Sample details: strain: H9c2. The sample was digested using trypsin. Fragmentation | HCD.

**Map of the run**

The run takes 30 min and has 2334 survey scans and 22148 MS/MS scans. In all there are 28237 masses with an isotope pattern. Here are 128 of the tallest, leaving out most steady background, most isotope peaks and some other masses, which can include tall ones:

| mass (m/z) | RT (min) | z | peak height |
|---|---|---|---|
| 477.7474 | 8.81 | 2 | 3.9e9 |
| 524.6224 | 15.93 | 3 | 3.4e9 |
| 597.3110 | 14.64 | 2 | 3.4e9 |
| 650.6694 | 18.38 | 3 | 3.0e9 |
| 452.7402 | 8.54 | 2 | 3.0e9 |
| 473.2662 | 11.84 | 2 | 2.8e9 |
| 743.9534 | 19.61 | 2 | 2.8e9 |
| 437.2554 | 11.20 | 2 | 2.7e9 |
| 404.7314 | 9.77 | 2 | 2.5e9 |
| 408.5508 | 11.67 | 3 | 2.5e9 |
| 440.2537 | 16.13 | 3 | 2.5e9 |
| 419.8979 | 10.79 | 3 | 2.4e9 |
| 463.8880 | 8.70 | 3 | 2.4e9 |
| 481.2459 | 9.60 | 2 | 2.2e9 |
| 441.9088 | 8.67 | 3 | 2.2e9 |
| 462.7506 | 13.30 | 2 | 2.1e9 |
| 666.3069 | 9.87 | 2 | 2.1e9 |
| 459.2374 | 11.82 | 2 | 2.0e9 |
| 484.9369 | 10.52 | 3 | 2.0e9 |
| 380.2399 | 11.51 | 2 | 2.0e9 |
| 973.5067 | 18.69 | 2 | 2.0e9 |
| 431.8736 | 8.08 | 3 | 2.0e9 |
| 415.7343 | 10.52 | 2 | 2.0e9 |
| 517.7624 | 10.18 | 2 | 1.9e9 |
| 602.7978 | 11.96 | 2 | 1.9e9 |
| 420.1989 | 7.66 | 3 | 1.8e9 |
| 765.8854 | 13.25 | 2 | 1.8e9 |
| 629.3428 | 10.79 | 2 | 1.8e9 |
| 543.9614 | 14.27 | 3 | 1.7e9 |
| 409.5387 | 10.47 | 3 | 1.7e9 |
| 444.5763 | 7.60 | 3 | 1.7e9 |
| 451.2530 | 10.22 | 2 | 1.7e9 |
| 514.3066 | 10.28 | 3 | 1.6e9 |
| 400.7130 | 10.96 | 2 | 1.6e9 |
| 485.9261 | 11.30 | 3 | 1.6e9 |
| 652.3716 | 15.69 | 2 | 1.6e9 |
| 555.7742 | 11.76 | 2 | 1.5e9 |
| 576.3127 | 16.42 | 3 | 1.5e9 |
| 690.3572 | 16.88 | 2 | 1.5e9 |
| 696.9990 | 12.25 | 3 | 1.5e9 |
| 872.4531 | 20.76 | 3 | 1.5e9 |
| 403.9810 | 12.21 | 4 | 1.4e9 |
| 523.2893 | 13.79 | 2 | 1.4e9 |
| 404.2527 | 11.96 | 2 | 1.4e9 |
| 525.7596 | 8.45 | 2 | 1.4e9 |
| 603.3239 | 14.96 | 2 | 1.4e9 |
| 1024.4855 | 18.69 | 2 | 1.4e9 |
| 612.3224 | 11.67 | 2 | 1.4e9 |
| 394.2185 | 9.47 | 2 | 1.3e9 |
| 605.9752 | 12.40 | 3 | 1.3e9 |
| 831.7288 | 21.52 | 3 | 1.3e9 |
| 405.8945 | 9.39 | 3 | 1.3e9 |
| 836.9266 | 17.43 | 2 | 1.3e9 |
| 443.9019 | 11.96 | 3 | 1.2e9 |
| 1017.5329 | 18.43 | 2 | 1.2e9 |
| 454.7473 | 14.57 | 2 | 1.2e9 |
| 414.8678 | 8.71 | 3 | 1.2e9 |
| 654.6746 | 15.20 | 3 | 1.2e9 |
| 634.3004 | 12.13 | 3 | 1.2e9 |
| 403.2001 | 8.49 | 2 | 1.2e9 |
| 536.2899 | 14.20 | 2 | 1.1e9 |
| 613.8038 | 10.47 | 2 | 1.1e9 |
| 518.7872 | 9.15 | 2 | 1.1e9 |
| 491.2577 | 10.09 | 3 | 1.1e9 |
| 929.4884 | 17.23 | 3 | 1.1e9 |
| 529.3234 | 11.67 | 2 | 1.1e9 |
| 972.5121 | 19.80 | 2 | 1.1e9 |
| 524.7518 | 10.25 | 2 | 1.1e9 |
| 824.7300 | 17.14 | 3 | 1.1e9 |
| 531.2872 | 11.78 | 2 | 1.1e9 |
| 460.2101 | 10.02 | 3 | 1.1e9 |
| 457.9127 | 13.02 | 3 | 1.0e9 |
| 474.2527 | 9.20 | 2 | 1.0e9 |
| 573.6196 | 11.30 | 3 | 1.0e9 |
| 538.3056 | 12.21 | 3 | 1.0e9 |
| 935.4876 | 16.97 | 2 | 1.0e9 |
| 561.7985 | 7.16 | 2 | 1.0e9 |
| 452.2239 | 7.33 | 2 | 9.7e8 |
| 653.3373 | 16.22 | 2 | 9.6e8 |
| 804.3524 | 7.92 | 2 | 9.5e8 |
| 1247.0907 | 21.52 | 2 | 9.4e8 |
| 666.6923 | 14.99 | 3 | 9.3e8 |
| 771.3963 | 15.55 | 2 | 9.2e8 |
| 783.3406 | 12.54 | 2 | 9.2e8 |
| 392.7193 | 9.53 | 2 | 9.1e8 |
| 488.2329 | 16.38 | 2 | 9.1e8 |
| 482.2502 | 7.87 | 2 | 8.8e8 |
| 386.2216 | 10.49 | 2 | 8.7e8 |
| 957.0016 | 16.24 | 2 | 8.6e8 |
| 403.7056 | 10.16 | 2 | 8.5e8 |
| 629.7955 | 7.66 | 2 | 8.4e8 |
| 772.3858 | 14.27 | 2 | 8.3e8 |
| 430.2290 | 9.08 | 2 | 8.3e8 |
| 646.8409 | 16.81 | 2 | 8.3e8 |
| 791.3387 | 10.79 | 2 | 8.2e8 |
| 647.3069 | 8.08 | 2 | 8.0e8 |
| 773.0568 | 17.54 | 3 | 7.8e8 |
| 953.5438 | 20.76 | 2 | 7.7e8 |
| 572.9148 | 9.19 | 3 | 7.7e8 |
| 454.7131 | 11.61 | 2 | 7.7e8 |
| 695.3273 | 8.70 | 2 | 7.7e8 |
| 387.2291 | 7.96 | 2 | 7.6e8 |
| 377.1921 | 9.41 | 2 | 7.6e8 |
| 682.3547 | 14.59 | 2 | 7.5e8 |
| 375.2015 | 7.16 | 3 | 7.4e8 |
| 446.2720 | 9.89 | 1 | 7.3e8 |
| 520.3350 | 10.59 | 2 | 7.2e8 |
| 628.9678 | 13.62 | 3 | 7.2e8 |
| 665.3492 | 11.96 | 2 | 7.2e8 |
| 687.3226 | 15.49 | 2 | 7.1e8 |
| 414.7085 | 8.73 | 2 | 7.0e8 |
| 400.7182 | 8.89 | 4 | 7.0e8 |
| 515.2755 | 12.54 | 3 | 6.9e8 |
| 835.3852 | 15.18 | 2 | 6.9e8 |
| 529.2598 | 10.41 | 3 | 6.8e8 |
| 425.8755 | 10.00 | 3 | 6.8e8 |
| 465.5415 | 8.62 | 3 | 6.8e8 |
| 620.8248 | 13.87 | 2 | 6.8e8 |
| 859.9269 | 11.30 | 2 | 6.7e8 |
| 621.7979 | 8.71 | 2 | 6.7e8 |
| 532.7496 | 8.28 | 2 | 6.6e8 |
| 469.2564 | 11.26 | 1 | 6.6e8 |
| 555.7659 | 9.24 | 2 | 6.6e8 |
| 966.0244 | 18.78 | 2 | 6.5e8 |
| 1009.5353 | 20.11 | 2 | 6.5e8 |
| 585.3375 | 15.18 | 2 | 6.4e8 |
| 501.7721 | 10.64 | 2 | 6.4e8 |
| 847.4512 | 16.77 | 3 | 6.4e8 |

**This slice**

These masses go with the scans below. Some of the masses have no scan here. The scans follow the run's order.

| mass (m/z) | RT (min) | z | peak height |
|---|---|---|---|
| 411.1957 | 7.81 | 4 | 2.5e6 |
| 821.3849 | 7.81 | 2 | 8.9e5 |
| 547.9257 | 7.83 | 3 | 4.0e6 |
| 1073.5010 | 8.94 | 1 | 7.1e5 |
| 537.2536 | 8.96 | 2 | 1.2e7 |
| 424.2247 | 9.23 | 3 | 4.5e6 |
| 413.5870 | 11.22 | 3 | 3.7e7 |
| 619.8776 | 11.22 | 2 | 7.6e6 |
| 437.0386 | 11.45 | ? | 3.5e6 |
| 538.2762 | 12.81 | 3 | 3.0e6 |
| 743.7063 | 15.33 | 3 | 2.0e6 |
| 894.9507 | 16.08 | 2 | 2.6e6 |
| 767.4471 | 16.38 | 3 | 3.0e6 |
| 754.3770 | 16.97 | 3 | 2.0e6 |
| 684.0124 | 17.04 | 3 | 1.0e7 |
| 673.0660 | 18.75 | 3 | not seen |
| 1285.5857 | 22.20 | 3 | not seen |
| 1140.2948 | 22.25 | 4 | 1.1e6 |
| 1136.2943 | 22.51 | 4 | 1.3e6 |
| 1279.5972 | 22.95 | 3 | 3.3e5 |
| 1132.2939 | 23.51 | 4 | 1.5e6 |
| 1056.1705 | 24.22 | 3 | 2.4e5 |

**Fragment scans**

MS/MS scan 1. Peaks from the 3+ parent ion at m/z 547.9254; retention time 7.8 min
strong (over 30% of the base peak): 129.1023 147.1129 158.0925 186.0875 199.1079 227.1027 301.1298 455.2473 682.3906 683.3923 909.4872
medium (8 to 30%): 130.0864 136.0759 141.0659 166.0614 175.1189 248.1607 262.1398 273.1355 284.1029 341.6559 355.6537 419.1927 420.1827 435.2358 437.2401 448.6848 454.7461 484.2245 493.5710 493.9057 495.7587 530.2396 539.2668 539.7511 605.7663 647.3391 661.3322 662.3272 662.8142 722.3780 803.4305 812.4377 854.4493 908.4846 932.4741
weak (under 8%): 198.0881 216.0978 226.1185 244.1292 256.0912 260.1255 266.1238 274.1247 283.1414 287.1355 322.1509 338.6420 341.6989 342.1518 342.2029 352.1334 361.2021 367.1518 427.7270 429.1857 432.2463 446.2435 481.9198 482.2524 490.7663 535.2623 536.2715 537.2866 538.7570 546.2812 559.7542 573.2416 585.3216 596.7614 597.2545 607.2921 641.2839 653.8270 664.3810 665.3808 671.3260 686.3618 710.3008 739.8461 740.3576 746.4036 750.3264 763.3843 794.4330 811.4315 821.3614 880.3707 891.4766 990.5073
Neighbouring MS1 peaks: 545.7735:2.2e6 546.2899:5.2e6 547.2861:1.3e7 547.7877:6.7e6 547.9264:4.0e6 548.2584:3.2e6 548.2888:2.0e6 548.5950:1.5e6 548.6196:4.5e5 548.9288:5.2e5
Suggested sequence: YHQSGHEGVTNAVDK
Chance of being right: 99%
Annotated peaks: 147.11 y1, 262.14 y2, 361.20 y3, 432.25 y4, 546.28 y5, 647.34 y6, 746.40 y7, 803.43 y8, 932.47 y9, 535.26 y10^2, 607.29 y12^2, 671.33 y13^2, 739.85 y14^2, 493.57 y14^3, 301.13 b2, 429.19 b3, 573.24 b5, 710.30 b6, 355.65 b6^2, 420.18 b7^2, 448.68 b8^2, 605.77 b11^2, 641.28 b12^2, 129.10 y1-18, 130.09 y1-17, 244.13 y2-18, 662.33 y13-18^2, 662.81 y13-17^2, 596.76 b11-18^2, 597.25 b11-17^2, 273.14 a2, 287.14 internal TNA, 136.08 Imm-Y, 493.91 y14^3 13C

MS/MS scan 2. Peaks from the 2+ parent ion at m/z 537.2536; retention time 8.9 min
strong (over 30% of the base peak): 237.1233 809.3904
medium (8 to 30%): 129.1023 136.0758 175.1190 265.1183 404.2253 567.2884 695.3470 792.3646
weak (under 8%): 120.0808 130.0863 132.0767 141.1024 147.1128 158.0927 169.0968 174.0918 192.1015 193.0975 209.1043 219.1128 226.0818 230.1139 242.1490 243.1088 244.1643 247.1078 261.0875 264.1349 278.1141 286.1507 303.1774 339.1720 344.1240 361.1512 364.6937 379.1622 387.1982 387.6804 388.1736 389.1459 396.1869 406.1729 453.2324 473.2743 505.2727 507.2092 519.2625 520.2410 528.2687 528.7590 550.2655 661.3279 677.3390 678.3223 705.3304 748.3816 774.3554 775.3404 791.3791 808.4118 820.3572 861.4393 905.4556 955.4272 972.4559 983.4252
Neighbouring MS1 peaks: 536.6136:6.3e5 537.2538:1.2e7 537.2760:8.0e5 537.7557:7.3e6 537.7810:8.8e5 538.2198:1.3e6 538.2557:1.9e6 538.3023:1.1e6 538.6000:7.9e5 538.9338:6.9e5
Suggested sequence: TYNQYTQR
Chance of being right: 99%
Annotated peaks: 175.12 y1, 303.18 y2, 404.23 y3, 567.29 y4, 695.35 y5, 809.39 y6, 972.46 y7, 265.12 b2, 379.16 b3, 158.09 y1-17, 286.15 y2-17, 387.20 y3-17, 550.27 y4-17, 677.34 y5-18, 678.32 y5-17, 339.17 y5-18^2, 791.38 y6-18, 792.36 y6-17, 955.43 y7-17, 247.11 b2-18, 361.15 b3-18, 237.12 a2, 230.11 internal TQ, 243.11 internal NQ, 278.11 internal YN, 406.17 internal YNQ, 136.08 Imm-Y

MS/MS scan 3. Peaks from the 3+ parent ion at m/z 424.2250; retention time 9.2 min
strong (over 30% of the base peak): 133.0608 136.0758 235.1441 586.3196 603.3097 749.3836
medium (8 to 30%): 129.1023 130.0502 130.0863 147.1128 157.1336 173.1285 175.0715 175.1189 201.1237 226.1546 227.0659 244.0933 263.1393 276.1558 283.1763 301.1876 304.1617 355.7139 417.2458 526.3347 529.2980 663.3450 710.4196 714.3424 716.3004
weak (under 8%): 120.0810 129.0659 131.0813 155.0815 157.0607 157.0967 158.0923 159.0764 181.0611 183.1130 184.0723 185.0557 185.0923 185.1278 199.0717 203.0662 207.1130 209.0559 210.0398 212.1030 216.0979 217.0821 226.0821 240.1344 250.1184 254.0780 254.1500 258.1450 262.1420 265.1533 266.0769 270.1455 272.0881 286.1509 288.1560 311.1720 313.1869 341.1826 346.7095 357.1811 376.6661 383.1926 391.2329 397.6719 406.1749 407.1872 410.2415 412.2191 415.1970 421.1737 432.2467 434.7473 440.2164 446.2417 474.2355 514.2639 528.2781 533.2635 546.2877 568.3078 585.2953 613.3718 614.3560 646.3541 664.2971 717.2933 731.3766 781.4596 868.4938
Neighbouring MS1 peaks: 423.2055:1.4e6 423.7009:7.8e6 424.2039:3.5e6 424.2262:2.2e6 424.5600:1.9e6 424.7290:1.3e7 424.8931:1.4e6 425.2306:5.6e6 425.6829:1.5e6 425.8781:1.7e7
Suggested sequence: DSSLSAPSPKPGK
Chance of being right: 90%
Annotated peaks: 147.11 y1, 301.19 y3, 526.33 y5, 613.37 y6, 710.42 y7, 355.71 y7^2, 781.46 y8, 391.23 y8^2, 868.49 y9, 434.75 y9^2, 203.07 b2, 129.10 y1-18, 130.09 y1-17, 283.18 y3-18, 346.71 y7-18^2, 185.06 b2-18, 272.09 b3-18, 175.07 a2
Looks chimeric with: VYGPGVEK/2 at m/z 424.73, with 263.14 b2, 276.16 y2, 432.25 y4, 474.24 b5, 529.30 y5, 586.32 y6, 749.38 y7

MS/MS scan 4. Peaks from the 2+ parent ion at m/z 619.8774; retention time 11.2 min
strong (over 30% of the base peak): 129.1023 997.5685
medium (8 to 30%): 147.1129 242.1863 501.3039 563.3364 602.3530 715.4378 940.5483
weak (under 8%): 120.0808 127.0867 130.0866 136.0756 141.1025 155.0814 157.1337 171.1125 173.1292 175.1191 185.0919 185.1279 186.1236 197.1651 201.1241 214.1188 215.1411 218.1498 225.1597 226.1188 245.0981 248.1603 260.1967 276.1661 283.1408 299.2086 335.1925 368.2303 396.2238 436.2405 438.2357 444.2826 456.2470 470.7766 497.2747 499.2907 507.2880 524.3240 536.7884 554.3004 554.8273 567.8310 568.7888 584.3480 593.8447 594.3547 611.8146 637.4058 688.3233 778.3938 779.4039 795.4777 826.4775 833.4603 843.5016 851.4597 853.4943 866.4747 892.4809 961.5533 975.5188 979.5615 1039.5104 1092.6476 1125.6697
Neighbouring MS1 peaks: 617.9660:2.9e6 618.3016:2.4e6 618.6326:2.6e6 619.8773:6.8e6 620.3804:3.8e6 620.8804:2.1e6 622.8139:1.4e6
Suggested sequence: LKGPQITGPSLK
Chance of being right: 99%
Annotated peaks: 147.11 y1, 260.20 y2, 444.28 y4, 501.30 y5, 602.35 y6, 715.44 y7, 843.50 y8, 940.55 y9, 470.78 y9^2, 997.57 y10, 499.29 y10^2, 1125.67 y11, 563.34 y11^2, 242.19 b2, 299.21 b3, 524.32 b5, 637.41 b6, 795.48 b8, 979.56 b10, 1092.65 b11, 129.10 y1-18, 130.09 y1-17, 584.35 y6-18, 826.48 y8-17, 554.83 y11-17^2, 225.16 b2-17, 507.29 b5-17, 961.55 b10-18, 127.09 internal GP-28, 155.08 internal GP, 173.13 internal SL-28, 185.09 internal PS, 186.12 internal KG, 201.12 internal SL, 215.14 internal IT, 226.12 internal PQ, 283.14 internal GPQ, 396.22 internal GPQI, 497.27 internal PQITG

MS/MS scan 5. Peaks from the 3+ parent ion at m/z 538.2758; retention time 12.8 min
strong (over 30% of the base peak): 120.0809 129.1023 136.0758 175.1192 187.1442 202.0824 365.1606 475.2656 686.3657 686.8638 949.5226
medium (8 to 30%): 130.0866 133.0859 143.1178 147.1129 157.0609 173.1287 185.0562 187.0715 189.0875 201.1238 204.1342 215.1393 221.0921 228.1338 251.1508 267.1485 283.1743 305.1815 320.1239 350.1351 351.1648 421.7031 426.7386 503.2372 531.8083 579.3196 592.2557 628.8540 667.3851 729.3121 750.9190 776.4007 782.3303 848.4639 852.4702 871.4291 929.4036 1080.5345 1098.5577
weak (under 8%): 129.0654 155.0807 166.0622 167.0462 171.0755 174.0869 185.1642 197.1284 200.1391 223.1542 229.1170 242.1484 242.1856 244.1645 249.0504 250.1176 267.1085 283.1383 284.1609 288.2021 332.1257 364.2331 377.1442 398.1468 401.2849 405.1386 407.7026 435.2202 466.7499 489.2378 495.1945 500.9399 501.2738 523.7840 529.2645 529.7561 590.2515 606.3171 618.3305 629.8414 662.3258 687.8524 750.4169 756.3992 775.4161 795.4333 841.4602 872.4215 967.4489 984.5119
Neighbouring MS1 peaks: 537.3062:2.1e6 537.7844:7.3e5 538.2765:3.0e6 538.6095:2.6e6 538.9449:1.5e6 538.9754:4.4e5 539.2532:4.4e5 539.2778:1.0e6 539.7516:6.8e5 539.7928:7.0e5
Suggested sequence: SNYGEIPGQEHLLR
Chance of being right: 99%
Annotated peaks: 175.12 y1, 288.20 y2, 401.28 y3, 667.39 y5, 852.47 y7, 426.74 y7^2, 949.52 y8, 475.27 y8^2, 531.81 y9^2, 202.08 b2, 466.75 y8-17^2, 185.06 b2-17, 405.14 b4-17, 929.40 b9-17, 174.09 a2, 283.14 internal PGQ, 332.13 internal YGE-18, 350.14 internal YGE, 364.23 internal HLL, 662.33 internal PGQEHL, 136.08 Imm-Y
Looks chimeric with: TITSLNLDSNHITGK/3 at m/z 538.62, with 147.11 y1, 204.13 y2, 215.14 b2, 305.18 y3, 756.40 y7, 871.43 y8, 984.51 y9, 1098.56 y10

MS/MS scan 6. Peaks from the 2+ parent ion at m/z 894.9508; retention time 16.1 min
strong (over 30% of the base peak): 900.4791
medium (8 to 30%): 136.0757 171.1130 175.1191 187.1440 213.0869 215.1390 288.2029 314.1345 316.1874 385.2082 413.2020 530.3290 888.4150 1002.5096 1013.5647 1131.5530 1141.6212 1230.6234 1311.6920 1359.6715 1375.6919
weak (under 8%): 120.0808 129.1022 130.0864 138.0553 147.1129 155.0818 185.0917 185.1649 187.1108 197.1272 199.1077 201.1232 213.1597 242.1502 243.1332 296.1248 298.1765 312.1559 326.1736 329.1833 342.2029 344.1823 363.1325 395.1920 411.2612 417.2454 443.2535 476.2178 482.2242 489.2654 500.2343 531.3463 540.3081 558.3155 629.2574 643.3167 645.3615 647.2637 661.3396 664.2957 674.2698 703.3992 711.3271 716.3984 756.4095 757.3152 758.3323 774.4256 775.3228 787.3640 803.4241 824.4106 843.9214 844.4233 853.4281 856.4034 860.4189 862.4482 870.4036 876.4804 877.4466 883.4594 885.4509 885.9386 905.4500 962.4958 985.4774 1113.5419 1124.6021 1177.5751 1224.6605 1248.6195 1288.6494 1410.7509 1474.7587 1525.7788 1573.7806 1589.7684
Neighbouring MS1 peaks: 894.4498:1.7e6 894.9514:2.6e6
Suggested sequence: TPDVSM[Oxidation]QLPSADLELR via the M+1 peak
Chance of being right: 99%
Annotated peaks: 175.12 y1, 288.20 y2, 417.25 y3, 530.33 y4, 645.36 y5, 716.40 y6, 803.42 y7, 900.48 y8, 1013.56 y9, 1141.62 y10, 1288.65 y11, 1375.69 y12, 1474.76 y13, 1589.77 y14, 843.92 y15^2, 199.11 b2, 314.13 b3, 413.20 b4, 500.23 b5, 647.26 b6, 775.32 b7, 888.42 b8, 985.48 b9, 883.46 y8-17, 1124.60 y10-17, 1224.66 y11-64, 1311.69 y12-64, 1410.75 y13-64, 1525.78 y14-64, 296.12 b3-18, 395.19 b4-18, 482.22 b5-18, 629.26 b6-18, 711.33 b7-64, 757.32 b7-18, 824.41 b8-64, 870.40 b8-18, 171.11 a2, 385.21 a4, 860.42 a8, 862.45 p-64^2, 885.45 p-18^2, 885.94 p-17^2, 185.09 internal PS, 213.09 internal PD, 215.14 internal LE-28, 242.15 internal QL, 243.13 internal LE, 298.18 internal LPS, 312.16 internal PDV, 363.13 internal SM[Oxidation]Q, 476.22 internal SM[Oxidation]QL, 844.42 y15^2 13C

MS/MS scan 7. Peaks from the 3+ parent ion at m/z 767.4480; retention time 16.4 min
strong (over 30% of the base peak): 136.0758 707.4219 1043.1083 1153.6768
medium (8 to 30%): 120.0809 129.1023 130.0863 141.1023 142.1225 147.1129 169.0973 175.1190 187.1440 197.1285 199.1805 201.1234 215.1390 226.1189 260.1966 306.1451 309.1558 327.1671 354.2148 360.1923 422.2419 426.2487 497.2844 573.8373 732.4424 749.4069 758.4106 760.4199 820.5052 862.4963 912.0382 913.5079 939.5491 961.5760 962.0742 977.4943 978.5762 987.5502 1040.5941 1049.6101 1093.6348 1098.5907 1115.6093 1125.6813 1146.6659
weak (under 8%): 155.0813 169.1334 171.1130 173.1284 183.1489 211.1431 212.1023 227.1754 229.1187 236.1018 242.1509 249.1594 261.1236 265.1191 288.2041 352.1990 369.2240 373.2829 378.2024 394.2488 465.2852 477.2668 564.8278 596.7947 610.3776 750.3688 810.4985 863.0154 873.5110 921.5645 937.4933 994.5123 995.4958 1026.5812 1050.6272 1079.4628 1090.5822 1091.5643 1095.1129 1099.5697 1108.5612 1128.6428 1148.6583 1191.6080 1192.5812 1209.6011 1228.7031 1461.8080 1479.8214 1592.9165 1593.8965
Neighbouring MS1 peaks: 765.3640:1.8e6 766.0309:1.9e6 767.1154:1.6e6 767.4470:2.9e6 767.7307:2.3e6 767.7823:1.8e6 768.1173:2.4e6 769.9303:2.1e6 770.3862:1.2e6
Suggested sequence: ITYVVRPGPGLPAGTLPLAGPPR via the M+1 peak
Chance of being right: 99%
Annotated peaks: 175.12 y1, 369.22 y3, 426.25 y4, 497.28 y5, 610.38 y6, 707.42 y7, 354.21 y7^2, 820.51 y8, 921.56 y9, 978.58 y10, 1049.61 y11, 1146.67 y12, 573.84 y12^2, 862.50 y18^2, 912.04 y19^2, 961.58 y20^2, 1043.11 y21^2, 1093.63 y22^2, 215.14 b2, 378.20 b3, 477.27 b4, 732.44 b6, 1040.59 b10, 1153.68 b11, 1479.82 b15, 1592.92 b16, 352.20 y3-17, 1128.64 y12-18, 564.83 y12-18^2, 197.13 b2-18, 360.19 b3-18, 1461.81 b15-18, 187.14 a2, 1125.68 a11, 141.10 internal PA-28, 155.08 internal PG, 169.10 internal PA, 171.11 internal GL, 183.15 internal LP-28, 211.14 internal LP, 212.10 internal GPG, 226.12 internal PAG, 242.15 internal LAG, 265.12 internal TY, 309.16 internal PGPG, 327.17 internal PAGT, 422.24 internal PGPGL, 136.08 Imm-Y, 962.07 y20^2 13C

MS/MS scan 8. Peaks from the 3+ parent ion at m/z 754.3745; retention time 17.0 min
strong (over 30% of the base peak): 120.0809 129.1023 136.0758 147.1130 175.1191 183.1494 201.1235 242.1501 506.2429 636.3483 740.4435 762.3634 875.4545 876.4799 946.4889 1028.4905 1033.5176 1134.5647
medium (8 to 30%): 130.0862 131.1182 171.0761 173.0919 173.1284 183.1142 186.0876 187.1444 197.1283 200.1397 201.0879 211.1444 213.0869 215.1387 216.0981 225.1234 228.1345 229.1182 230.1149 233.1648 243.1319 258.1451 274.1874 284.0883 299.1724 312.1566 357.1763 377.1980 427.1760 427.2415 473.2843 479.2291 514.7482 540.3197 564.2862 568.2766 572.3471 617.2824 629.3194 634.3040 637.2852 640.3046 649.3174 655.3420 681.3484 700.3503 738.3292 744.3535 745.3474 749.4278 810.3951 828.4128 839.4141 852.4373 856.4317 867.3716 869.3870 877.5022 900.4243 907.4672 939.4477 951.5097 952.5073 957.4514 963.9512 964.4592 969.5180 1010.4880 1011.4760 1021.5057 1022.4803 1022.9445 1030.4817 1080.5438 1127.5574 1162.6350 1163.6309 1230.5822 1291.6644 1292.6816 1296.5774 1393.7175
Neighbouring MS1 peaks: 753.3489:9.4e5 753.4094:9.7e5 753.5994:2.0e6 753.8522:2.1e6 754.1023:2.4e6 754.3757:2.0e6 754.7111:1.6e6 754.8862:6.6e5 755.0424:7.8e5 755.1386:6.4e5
Suggested sequence: EAQKELEEAVTSALQQETEK
Chance of being right: 99%
Annotated peaks: 147.11 y1, 377.20 y3, 506.24 y4, 634.30 y5, 762.36 y6, 875.45 y7, 946.49 y8, 1033.52 y9, 1134.56 y10, 201.09 b2, 828.41 b7, 957.45 b8, 479.23 b8^2, 1028.49 b9, 514.75 b9^2, 1127.56 b10, 564.29 b10^2, 129.10 y1-18, 130.09 y1-17, 258.15 y2-18, 617.28 y5-17, 744.35 y6-18, 568.28 b5-18, 681.35 b6-18, 810.40 b7-18, 939.45 b8-18, 1010.49 b9-18, 1011.48 b9-17, 649.32 b12-18^2, 173.09 a2
Looks chimeric with: FLSNGHVTIPGQQDKDMFQETMEAMR/4 at m/z 753.35, with 175.12 y1, 738.33 y6, 856.43 b8, 867.37 y7, 969.52 b9

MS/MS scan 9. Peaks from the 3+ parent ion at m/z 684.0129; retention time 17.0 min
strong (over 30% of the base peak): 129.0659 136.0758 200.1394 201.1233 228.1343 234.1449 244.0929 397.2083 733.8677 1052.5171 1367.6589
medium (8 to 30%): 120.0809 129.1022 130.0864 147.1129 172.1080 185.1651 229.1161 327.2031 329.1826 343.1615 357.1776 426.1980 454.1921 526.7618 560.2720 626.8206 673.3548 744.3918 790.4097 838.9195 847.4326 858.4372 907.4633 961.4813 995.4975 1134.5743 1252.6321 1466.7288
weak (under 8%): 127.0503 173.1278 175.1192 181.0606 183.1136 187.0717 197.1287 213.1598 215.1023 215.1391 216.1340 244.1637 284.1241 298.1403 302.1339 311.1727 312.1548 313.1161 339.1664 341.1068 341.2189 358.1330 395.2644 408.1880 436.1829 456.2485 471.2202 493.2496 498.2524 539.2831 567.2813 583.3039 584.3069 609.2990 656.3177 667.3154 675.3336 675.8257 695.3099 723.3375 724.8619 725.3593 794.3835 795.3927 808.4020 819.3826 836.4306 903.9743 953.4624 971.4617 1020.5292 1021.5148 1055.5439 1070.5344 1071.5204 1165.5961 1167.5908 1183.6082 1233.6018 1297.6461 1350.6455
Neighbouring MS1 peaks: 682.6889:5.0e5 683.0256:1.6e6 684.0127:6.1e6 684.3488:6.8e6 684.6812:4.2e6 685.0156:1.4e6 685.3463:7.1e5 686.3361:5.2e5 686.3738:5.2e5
Suggested sequence: GADLNLVDSLGHNALYYSK
Chance of being right: 99%
Annotated peaks: 147.11 y1, 234.14 y2, 397.21 y3, 560.27 y4, 673.35 y5, 744.39 y6, 858.44 y7, 995.50 y8, 498.25 y8^2, 1052.52 y9, 526.76 y9^2, 1165.60 y10, 583.30 y10^2, 1252.63 y11, 626.82 y11^2, 1367.66 y12, 1466.73 y13, 733.87 y13^2, 790.41 y14^2, 847.43 y15^2, 903.97 y16^2, 961.48 y17^2, 129.07 b2, 244.09 b3, 357.18 b4, 471.22 b5, 584.31 b6, 1055.54 b11, 129.10 y1-18, 130.09 y1-17, 216.13 y2-18, 1350.65 y12-17, 675.33 y12-18^2, 675.83 y12-17^2, 724.86 y13-18^2, 725.36 y13-17^2, 838.92 y15-17^2, 339.17 b4-18, 454.19 b5-17, 567.28 b6-17, 329.18 a4, 173.13 internal SL-28, 183.11 internal SL-18, 185.17 internal LV-28, 187.07 internal AD, 200.14 internal LN-28, 201.12 internal SL, 213.16 internal LV, 215.10 internal VD, 228.13 internal LN, 284.12 internal VDS-18, 302.13 internal VDS, 327.20 internal NLV, 341.22 internal LNL, 343.16 internal DLN, 456.25 internal DLNL, 136.08 Imm-Y

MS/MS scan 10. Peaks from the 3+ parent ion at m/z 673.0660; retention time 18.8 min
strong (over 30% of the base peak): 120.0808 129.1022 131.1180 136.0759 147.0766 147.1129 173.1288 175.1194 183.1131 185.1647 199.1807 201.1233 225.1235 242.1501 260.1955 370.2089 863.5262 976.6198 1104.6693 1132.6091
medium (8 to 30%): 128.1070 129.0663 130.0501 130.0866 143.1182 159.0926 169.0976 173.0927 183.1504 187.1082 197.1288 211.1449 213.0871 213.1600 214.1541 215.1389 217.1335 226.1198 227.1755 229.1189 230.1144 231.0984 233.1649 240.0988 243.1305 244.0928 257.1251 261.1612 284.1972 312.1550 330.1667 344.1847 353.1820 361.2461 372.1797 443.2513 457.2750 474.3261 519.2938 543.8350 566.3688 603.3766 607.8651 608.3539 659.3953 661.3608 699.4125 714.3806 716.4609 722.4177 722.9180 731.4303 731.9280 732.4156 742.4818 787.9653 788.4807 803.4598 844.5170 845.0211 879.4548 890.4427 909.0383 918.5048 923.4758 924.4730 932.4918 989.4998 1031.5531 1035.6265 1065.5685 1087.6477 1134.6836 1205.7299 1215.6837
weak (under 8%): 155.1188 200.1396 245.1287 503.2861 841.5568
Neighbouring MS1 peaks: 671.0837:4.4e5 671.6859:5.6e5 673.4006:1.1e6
Suggested sequence: VTEIIQQAVGHVAQLAVLK
Chance of being right: 99%
Annotated peaks: 147.11 y1, 260.20 y2, 742.48 y7, 841.56 y8, 1035.63 y10, 1134.68 y11, 1205.73 y12, 603.38 y12^2, 731.43 y14^2, 787.97 y15^2, 844.52 y16^2, 909.04 y17^2, 201.12 b2, 330.17 b3, 443.25 b4, 129.10 y1-18, 130.09 y1-17, 722.92 y14-17^2, 183.11 b2-18, 312.16 b3-18, 173.13 a2, 284.20 internal LAV, 370.21 internal IQQ, 731.93 y14^2 13C, 845.02 y16^2 13C

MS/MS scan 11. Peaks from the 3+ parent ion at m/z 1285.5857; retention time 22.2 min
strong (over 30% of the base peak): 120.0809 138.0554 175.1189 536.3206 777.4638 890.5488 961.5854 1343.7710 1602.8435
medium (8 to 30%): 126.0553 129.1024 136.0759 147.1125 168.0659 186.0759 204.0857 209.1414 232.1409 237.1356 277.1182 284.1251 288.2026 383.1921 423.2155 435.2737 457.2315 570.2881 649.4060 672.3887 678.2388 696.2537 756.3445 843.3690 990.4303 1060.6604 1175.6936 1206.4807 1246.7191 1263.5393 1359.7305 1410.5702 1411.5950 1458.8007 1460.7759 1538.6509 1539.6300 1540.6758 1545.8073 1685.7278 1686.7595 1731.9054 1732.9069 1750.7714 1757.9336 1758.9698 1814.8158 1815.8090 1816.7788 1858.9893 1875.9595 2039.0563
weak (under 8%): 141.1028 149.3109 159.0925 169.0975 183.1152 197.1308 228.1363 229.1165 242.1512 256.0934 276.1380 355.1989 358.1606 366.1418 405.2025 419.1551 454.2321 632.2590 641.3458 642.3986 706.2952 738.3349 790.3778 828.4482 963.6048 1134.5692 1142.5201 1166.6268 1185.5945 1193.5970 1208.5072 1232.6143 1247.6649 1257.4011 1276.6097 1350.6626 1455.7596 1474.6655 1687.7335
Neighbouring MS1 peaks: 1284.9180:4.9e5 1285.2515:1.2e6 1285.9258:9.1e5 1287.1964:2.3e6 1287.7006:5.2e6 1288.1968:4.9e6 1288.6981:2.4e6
Suggested sequence: HVWFGESM[Oxidation]TDGFQFEYGSEGSDPADVAIQLTFLR via the M+2 peak
Chance of being right: 75%
Runners-up: HVWFGESM[Oxidation]TDGFQ[Deamidated]FEYGSEGSDPADVAIQLTFLR via the M+1 peak - 25%
Deamidation and a 13C precursor both add about 1 Da.
Annotated peaks for the first candidate: 175.12 y1, 288.20 y2, 435.27 y3, 536.32 y4, 649.41 y5, 777.46 y6, 890.55 y7, 961.59 y8, 1060.66 y9, 1175.69 y10, 1246.72 y11, 1343.77 y12, 672.39 y12^2, 1458.80 y13, 1545.81 y14, 1602.84 y15, 1731.91 y16, 1875.96 y18, 237.14 b2, 423.22 b3, 570.29 b4, 756.34 b6, 843.37 b7, 990.43 b8, 1206.48 b10, 632.26 b11^2, 1410.57 b12, 1538.65 b13, 1685.73 b14, 1540.68 y28-17^2, 405.20 b3-18, 738.33 b6-18, 209.14 a2, 141.10 internal PA-28, 169.10 internal PA, 242.15 internal IQ, 277.12 internal FE, 284.13 internal DPA, 383.19 internal PADV, 454.23 internal PADVA, 120.08 Imm-F, 136.08 Imm-Y, 159.09 Imm-W, 1732.91 y16 13C

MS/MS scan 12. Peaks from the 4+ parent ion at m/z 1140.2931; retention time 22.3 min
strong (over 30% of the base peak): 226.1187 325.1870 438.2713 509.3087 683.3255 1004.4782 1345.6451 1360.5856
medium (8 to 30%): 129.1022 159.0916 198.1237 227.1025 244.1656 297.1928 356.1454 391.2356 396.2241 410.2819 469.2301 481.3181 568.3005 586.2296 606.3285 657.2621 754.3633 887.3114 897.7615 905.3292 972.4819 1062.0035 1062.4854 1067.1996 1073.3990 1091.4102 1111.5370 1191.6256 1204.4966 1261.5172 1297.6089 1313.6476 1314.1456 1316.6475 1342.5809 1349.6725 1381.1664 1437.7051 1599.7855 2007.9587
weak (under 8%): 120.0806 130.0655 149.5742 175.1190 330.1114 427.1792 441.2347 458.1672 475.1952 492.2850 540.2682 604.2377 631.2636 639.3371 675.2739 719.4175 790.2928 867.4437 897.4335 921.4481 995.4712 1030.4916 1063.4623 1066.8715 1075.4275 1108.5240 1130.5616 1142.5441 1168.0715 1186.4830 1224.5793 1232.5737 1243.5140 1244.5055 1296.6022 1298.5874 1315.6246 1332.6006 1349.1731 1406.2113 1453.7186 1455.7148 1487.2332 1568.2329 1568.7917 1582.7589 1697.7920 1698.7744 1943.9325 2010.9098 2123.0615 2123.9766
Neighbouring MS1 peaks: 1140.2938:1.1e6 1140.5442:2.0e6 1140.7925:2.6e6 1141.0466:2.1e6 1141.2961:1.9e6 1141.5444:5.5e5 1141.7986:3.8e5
Suggested sequence: EAM[Oxidation]QQADDWLGVPQVIAPEEIVDPNVDEHSVM[Oxidation]TYLSQFPK
Chance of being right: 99%
Annotated peaks: 244.17 y2, 391.24 y3, 606.33 y5, 719.42 y6, 1130.56 y9, 1316.65 y11, 1453.72 y12, 1582.76 y13, 1697.79 y14, 2007.96 y17, 1004.48 y17^2, 1062.00 y18^2, 1111.54 y19^2, 1168.07 y20^2, 1232.57 y21^2, 1345.65 y23^2, 897.43 y23^3, 1381.17 y24^2, 1437.71 y25^2, 1487.23 y26^2, 1599.79 y28^2, 1066.87 y28^3, 604.24 b5, 675.27 b6, 790.29 b7, 905.33 b8, 1091.41 b9, 1204.50 b10, 1261.52 b11, 1360.59 b12, 129.10 y1-18, 972.48 y17-64^2, 995.47 y17-18^2, 1313.65 y23-64^2, 330.11 b3-18, 458.17 b4-18, 586.23 b5-18, 657.26 b6-18, 887.31 b8-18, 1073.40 b9-18, 1186.48 b10-18, 1243.51 b11-18, 1244.51 b11-17, 1342.58 b12-18, 1332.60 a12, 198.12 internal PQ-28, 226.12 internal PQ, 227.10 internal PE, 325.19 internal VPQ, 356.15 internal PEE, 438.27 internal PQVI, 469.23 internal PEEI, 475.20 internal AM[Oxidation]QQ, 509.31 internal PQVIA, 568.30 internal PEEIV, 683.33 internal PEEIVD, 120.08 Imm-F, 159.09 Imm-W, 897.76 y23^3 13C, 1067.20 y28^3 13C, 1314.15 y23-64^2 13C

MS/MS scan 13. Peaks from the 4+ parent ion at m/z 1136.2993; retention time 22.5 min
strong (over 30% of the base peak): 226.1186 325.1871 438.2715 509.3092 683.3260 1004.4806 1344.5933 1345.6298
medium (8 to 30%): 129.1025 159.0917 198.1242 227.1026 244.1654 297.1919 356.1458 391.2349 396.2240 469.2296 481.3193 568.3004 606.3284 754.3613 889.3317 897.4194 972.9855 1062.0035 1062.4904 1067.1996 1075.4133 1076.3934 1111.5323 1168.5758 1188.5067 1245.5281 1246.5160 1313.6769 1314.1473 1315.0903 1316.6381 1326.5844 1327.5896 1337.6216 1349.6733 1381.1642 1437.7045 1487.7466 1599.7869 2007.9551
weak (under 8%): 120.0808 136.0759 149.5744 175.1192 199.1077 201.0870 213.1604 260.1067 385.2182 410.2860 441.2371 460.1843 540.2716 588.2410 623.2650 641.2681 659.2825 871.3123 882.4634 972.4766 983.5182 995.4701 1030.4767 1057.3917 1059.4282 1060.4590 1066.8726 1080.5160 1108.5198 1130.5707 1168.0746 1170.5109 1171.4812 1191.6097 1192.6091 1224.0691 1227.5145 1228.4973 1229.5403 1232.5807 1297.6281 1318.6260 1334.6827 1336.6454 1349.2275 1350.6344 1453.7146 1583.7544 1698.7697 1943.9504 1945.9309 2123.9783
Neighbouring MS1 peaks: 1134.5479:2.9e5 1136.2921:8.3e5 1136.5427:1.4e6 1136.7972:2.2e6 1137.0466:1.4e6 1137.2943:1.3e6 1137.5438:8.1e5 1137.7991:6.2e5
Against scan 12, the neutral mass is about 15.98 Da lighter. Shared peaks include that scan's y20^2, y21^2, y23^2, y23^3, y24^2, y25^2, y28^2 and y28^3. Moved by the same mass: that scan's b9 to 1075.41, b10 to 1188.51, b11 to 1245.53, b12 to 1344.59.
Suggested sequence: EAMQQADDWLGVPQVIAPEEIVDPNVDEHSVM[Oxidation]TYLSQFPK
Chance of being right: 99%
Annotated peaks: 244.17 y2, 391.23 y3, 606.33 y5, 882.46 y7, 983.52 y8, 1130.57 y9, 1316.64 y11, 1453.71 y12, 2007.96 y17, 1004.48 y17^2, 1062.00 y18^2, 1111.53 y19^2, 1168.07 y20^2, 1232.58 y21^2, 1345.63 y23^2, 897.42 y23^3, 1381.16 y24^2, 1437.70 y25^2, 1599.79 y28^2, 1066.87 y28^3, 201.09 b2, 460.18 b4, 588.24 b5, 659.28 b6, 889.33 b8, 1075.41 b9, 1188.51 b10, 1245.53 b11, 1344.59 b12, 129.10 y1-18, 1943.95 y17-64, 972.48 y17-64^2, 995.47 y17-18^2, 1224.07 y21-17^2, 1336.65 y23-18^2, 641.27 b6-18, 871.31 b8-18, 1057.39 b9-18, 1170.51 b10-18, 1171.48 b10-17, 1227.51 b11-18, 1228.50 b11-17, 1326.58 b12-18, 198.12 internal PQ-28, 199.11 internal PE-28, 213.16 internal VI, 226.12 internal PQ, 227.10 internal PE, 260.11 internal MQ, 325.19 internal VPQ, 356.15 internal PEE, 438.27 internal PQVI, 469.23 internal PEEI, 509.31 internal PQVIA, 568.30 internal PEEIV, 683.33 internal PEEIVD, 120.08 Imm-F, 136.08 Imm-Y, 159.09 Imm-W, 972.99 y17-64^2 13C, 1067.20 y28^3 13C, 1168.58 y20^2 13C, 1327.59 b12-18 13C

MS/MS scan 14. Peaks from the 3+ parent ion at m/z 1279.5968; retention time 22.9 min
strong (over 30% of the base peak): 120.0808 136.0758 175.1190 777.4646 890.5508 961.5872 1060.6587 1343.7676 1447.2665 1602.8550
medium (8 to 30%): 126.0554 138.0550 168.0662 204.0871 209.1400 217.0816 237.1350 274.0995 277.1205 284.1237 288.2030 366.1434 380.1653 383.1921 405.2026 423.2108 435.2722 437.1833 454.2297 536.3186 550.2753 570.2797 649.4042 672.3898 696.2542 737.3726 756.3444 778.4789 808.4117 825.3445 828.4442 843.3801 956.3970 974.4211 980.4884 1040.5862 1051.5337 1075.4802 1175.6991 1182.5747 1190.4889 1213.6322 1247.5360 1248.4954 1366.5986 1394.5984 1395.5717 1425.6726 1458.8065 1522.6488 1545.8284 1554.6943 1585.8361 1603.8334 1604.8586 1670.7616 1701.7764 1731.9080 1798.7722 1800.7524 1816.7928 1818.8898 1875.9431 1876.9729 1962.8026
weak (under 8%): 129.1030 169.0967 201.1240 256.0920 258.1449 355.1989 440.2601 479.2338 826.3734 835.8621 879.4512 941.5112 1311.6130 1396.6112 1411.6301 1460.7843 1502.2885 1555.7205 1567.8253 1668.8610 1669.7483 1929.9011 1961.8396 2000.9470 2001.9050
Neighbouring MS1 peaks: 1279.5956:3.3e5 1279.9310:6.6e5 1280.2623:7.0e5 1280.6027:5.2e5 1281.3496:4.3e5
Suggested sequence: HVWFGESMTDGFQFEYGSEGSDPADVAIQLTFLR
Chance of being right: 99%
Annotated peaks: 175.12 y1, 288.20 y2, 435.27 y3, 536.32 y4, 649.40 y5, 777.46 y6, 890.55 y7, 961.59 y8, 1060.66 y9, 1175.70 y10, 1343.77 y12, 672.39 y12^2, 1458.81 y13, 1545.83 y14, 1602.86 y15, 1731.91 y16, 1818.89 y17, 1875.94 y18, 237.14 b2, 423.21 b3, 570.28 b4, 756.34 b6, 843.38 b7, 974.42 b8, 1075.48 b9, 1190.49 b10, 1247.54 b11, 1394.60 b12, 1522.65 b13, 1798.77 b15, 1961.84 b16, 1701.78 b31^2, 1585.84 y15-17, 405.20 b3-18, 956.40 b8-18, 209.14 a2, 1366.60 a12, 169.10 internal PA, 217.08 internal ES, 277.12 internal FE, 284.12 internal DPA, 383.19 internal PADV, 454.23 internal PADVA, 120.08 Imm-F, 136.08 Imm-Y

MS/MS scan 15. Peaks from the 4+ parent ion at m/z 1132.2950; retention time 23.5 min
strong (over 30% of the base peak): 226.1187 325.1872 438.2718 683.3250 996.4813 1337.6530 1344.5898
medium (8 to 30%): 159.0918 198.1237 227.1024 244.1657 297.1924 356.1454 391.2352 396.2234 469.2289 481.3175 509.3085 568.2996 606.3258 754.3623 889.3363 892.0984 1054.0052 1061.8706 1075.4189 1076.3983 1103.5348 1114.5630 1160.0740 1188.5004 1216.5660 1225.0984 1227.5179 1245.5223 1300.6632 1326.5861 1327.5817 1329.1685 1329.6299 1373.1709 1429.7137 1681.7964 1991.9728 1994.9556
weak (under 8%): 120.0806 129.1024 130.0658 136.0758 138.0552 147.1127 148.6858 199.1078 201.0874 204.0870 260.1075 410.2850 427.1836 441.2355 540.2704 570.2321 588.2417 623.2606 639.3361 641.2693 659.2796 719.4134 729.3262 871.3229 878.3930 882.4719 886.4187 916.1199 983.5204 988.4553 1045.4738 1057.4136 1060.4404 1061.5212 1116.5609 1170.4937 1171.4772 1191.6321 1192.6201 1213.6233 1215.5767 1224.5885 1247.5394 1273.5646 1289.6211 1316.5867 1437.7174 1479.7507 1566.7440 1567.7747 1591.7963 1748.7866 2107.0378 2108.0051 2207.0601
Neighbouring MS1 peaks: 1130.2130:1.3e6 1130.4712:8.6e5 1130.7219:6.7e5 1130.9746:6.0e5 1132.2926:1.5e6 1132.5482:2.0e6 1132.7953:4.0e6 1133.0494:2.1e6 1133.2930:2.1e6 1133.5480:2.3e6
Compared with scan 13, this peptide measures about 16.02 Da lighter. Recurring here: that scan's b10, b11, b12, y2, y3, y5, y7 and y8. Moved by the same mass, divided by the ion's charge: scan 13's y9 to 1114.56, y12 to 1437.72, y17 to 1991.97, y17^2 to 996.48, y18^2 to 1054.01.
Suggested sequence: EAMQQADDWLGVPQVIAPEEIVDPNVDEHSVMTYLSQFPK
Chance of being right: 99%
Annotated peaks: 147.11 y1, 244.17 y2, 391.24 y3, 606.33 y5, 719.41 y6, 882.47 y7, 983.52 y8, 1114.56 y9, 1213.62 y10, 1300.66 y11, 1437.72 y12, 1566.74 y13, 1681.80 y14, 1991.97 y17, 996.48 y17^2, 1054.01 y18^2, 1103.53 y19^2, 1160.07 y20^2, 1224.59 y21^2, 1337.65 y23^2, 892.10 y23^3, 1373.17 y24^2, 1429.71 y25^2, 1591.80 y28^2, 1061.52 y28^3, 201.09 b2, 588.24 b5, 659.28 b6, 889.34 b8, 1075.42 b9, 1188.50 b10, 1245.52 b11, 1344.59 b12, 129.10 y1-18, 1045.47 y18-17^2, 1215.58 y21-18^2, 570.23 b5-18, 641.27 b6-18, 871.32 b8-18, 1057.41 b9-18, 1170.49 b10-18, 1171.48 b10-17, 1227.52 b11-18, 1326.59 b12-18, 1327.58 b12-17, 198.12 internal PQ-28, 199.11 internal PE-28, 226.12 internal PQ, 227.10 internal PE, 260.11 internal MQ, 325.19 internal VPQ, 356.15 internal PEE, 427.18 internal APEE, 438.27 internal PQVI, 469.23 internal PEEI, 509.31 internal PQVIA, 568.30 internal PEEIV, 683.33 internal PEEIVD, 120.08 Imm-F, 136.08 Imm-Y, 159.09 Imm-W, 1225.10 y21^2 13C

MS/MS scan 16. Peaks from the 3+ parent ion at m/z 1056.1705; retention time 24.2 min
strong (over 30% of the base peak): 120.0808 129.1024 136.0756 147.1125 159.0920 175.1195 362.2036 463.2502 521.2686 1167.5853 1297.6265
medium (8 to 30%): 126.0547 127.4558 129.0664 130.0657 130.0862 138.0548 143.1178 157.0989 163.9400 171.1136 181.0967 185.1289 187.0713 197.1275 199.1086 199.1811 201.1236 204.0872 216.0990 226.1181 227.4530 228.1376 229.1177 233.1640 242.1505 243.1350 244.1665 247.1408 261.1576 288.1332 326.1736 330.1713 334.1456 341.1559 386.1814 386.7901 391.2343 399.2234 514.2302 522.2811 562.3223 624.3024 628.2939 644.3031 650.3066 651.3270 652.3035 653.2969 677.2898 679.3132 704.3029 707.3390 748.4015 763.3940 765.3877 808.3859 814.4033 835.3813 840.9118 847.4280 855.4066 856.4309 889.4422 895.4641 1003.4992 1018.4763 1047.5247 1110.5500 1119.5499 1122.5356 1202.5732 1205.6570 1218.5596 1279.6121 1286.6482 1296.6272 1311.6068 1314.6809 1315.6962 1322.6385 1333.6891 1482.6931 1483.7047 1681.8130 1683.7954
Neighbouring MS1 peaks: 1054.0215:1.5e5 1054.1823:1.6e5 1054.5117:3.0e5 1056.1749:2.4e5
Suggested sequence: FSALEMLENSLYSPTWEGSQFWVTSQK via the M+1 peak
Chance of being right: 90%
Runners-up: FSALEMLEN[Deamidated]SLYSPTWEGSQFWVTSQK - 5%
Deamidation and a 13C precursor both add about 1 Da.
Annotated peaks for the first candidate: 147.11 y1, 362.20 y3, 463.25 y4, 562.32 y5, 748.40 y6, 895.46 y7, 1110.55 y9, 1167.59 y10, 1296.63 y11, 1482.69 y12, 840.91 y14^2, 679.31 b6, 1122.54 b10, 1683.80 b15, 129.10 y1-18, 130.09 y1-17, 1279.61 y11-17, 288.13 b3-18, 1218.56 b11-17, 514.23 internal PTWE, 120.08 Imm-F, 136.08 Imm-Y, 159.09 Imm-W, 1297.63 y11 13C, 1483.70 y12 13C

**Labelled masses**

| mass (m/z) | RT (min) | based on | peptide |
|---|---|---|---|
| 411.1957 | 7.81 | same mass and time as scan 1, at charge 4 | YHQSGHEGVTNAVDK |
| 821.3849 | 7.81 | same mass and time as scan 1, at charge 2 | YHQSGHEGVTNAVDK |
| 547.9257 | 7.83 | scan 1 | YHQSGHEGVTNAVDK |
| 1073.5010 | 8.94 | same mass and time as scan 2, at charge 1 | TYNQYTQR |
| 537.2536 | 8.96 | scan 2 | TYNQYTQR |
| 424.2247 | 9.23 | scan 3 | DSSLSAPSPKPGK |
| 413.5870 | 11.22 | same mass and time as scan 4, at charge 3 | LKGPQITGPSLK |
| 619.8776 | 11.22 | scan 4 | LKGPQITGPSLK |
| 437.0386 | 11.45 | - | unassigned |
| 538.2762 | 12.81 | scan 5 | SNYGEIPGQEHLLR |
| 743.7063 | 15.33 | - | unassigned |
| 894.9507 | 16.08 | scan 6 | TPDVSM[Oxidation]QLPSADLELR via the M+1 peak |
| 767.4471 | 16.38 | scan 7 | ITYVVRPGPGLPAGTLPLAGPPR via the M+1 peak |
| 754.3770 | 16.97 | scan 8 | EAQKELEEAVTSALQQETEK |
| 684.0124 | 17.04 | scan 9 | GADLNLVDSLGHNALYYSK |
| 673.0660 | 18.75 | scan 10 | VTEIIQQAVGHVAQLAVLK |
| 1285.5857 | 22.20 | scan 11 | HVWFGESM[Oxidation]TDGFQFEYGSEGSDPADVAIQLTFLR via the M+2 peak (uncertain) |
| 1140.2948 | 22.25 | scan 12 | EAM[Oxidation]QQADDWLGVPQVIAPEEIVDPNVDEHSVM[Oxidation]TYLSQFPK |
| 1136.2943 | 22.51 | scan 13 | EAMQQADDWLGVPQVIAPEEIVDPNVDEHSVM[Oxidation]TYLSQFPK |
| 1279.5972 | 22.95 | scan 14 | HVWFGESMTDGFQFEYGSEGSDPADVAIQLTFLR |
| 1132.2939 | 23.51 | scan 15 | EAMQQADDWLGVPQVIAPEEIVDPNVDEHSVMTYLSQFPK |
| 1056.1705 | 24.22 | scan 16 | FSALEMLENSLYSPTWEGSQFWVTSQK via the M+1 peak |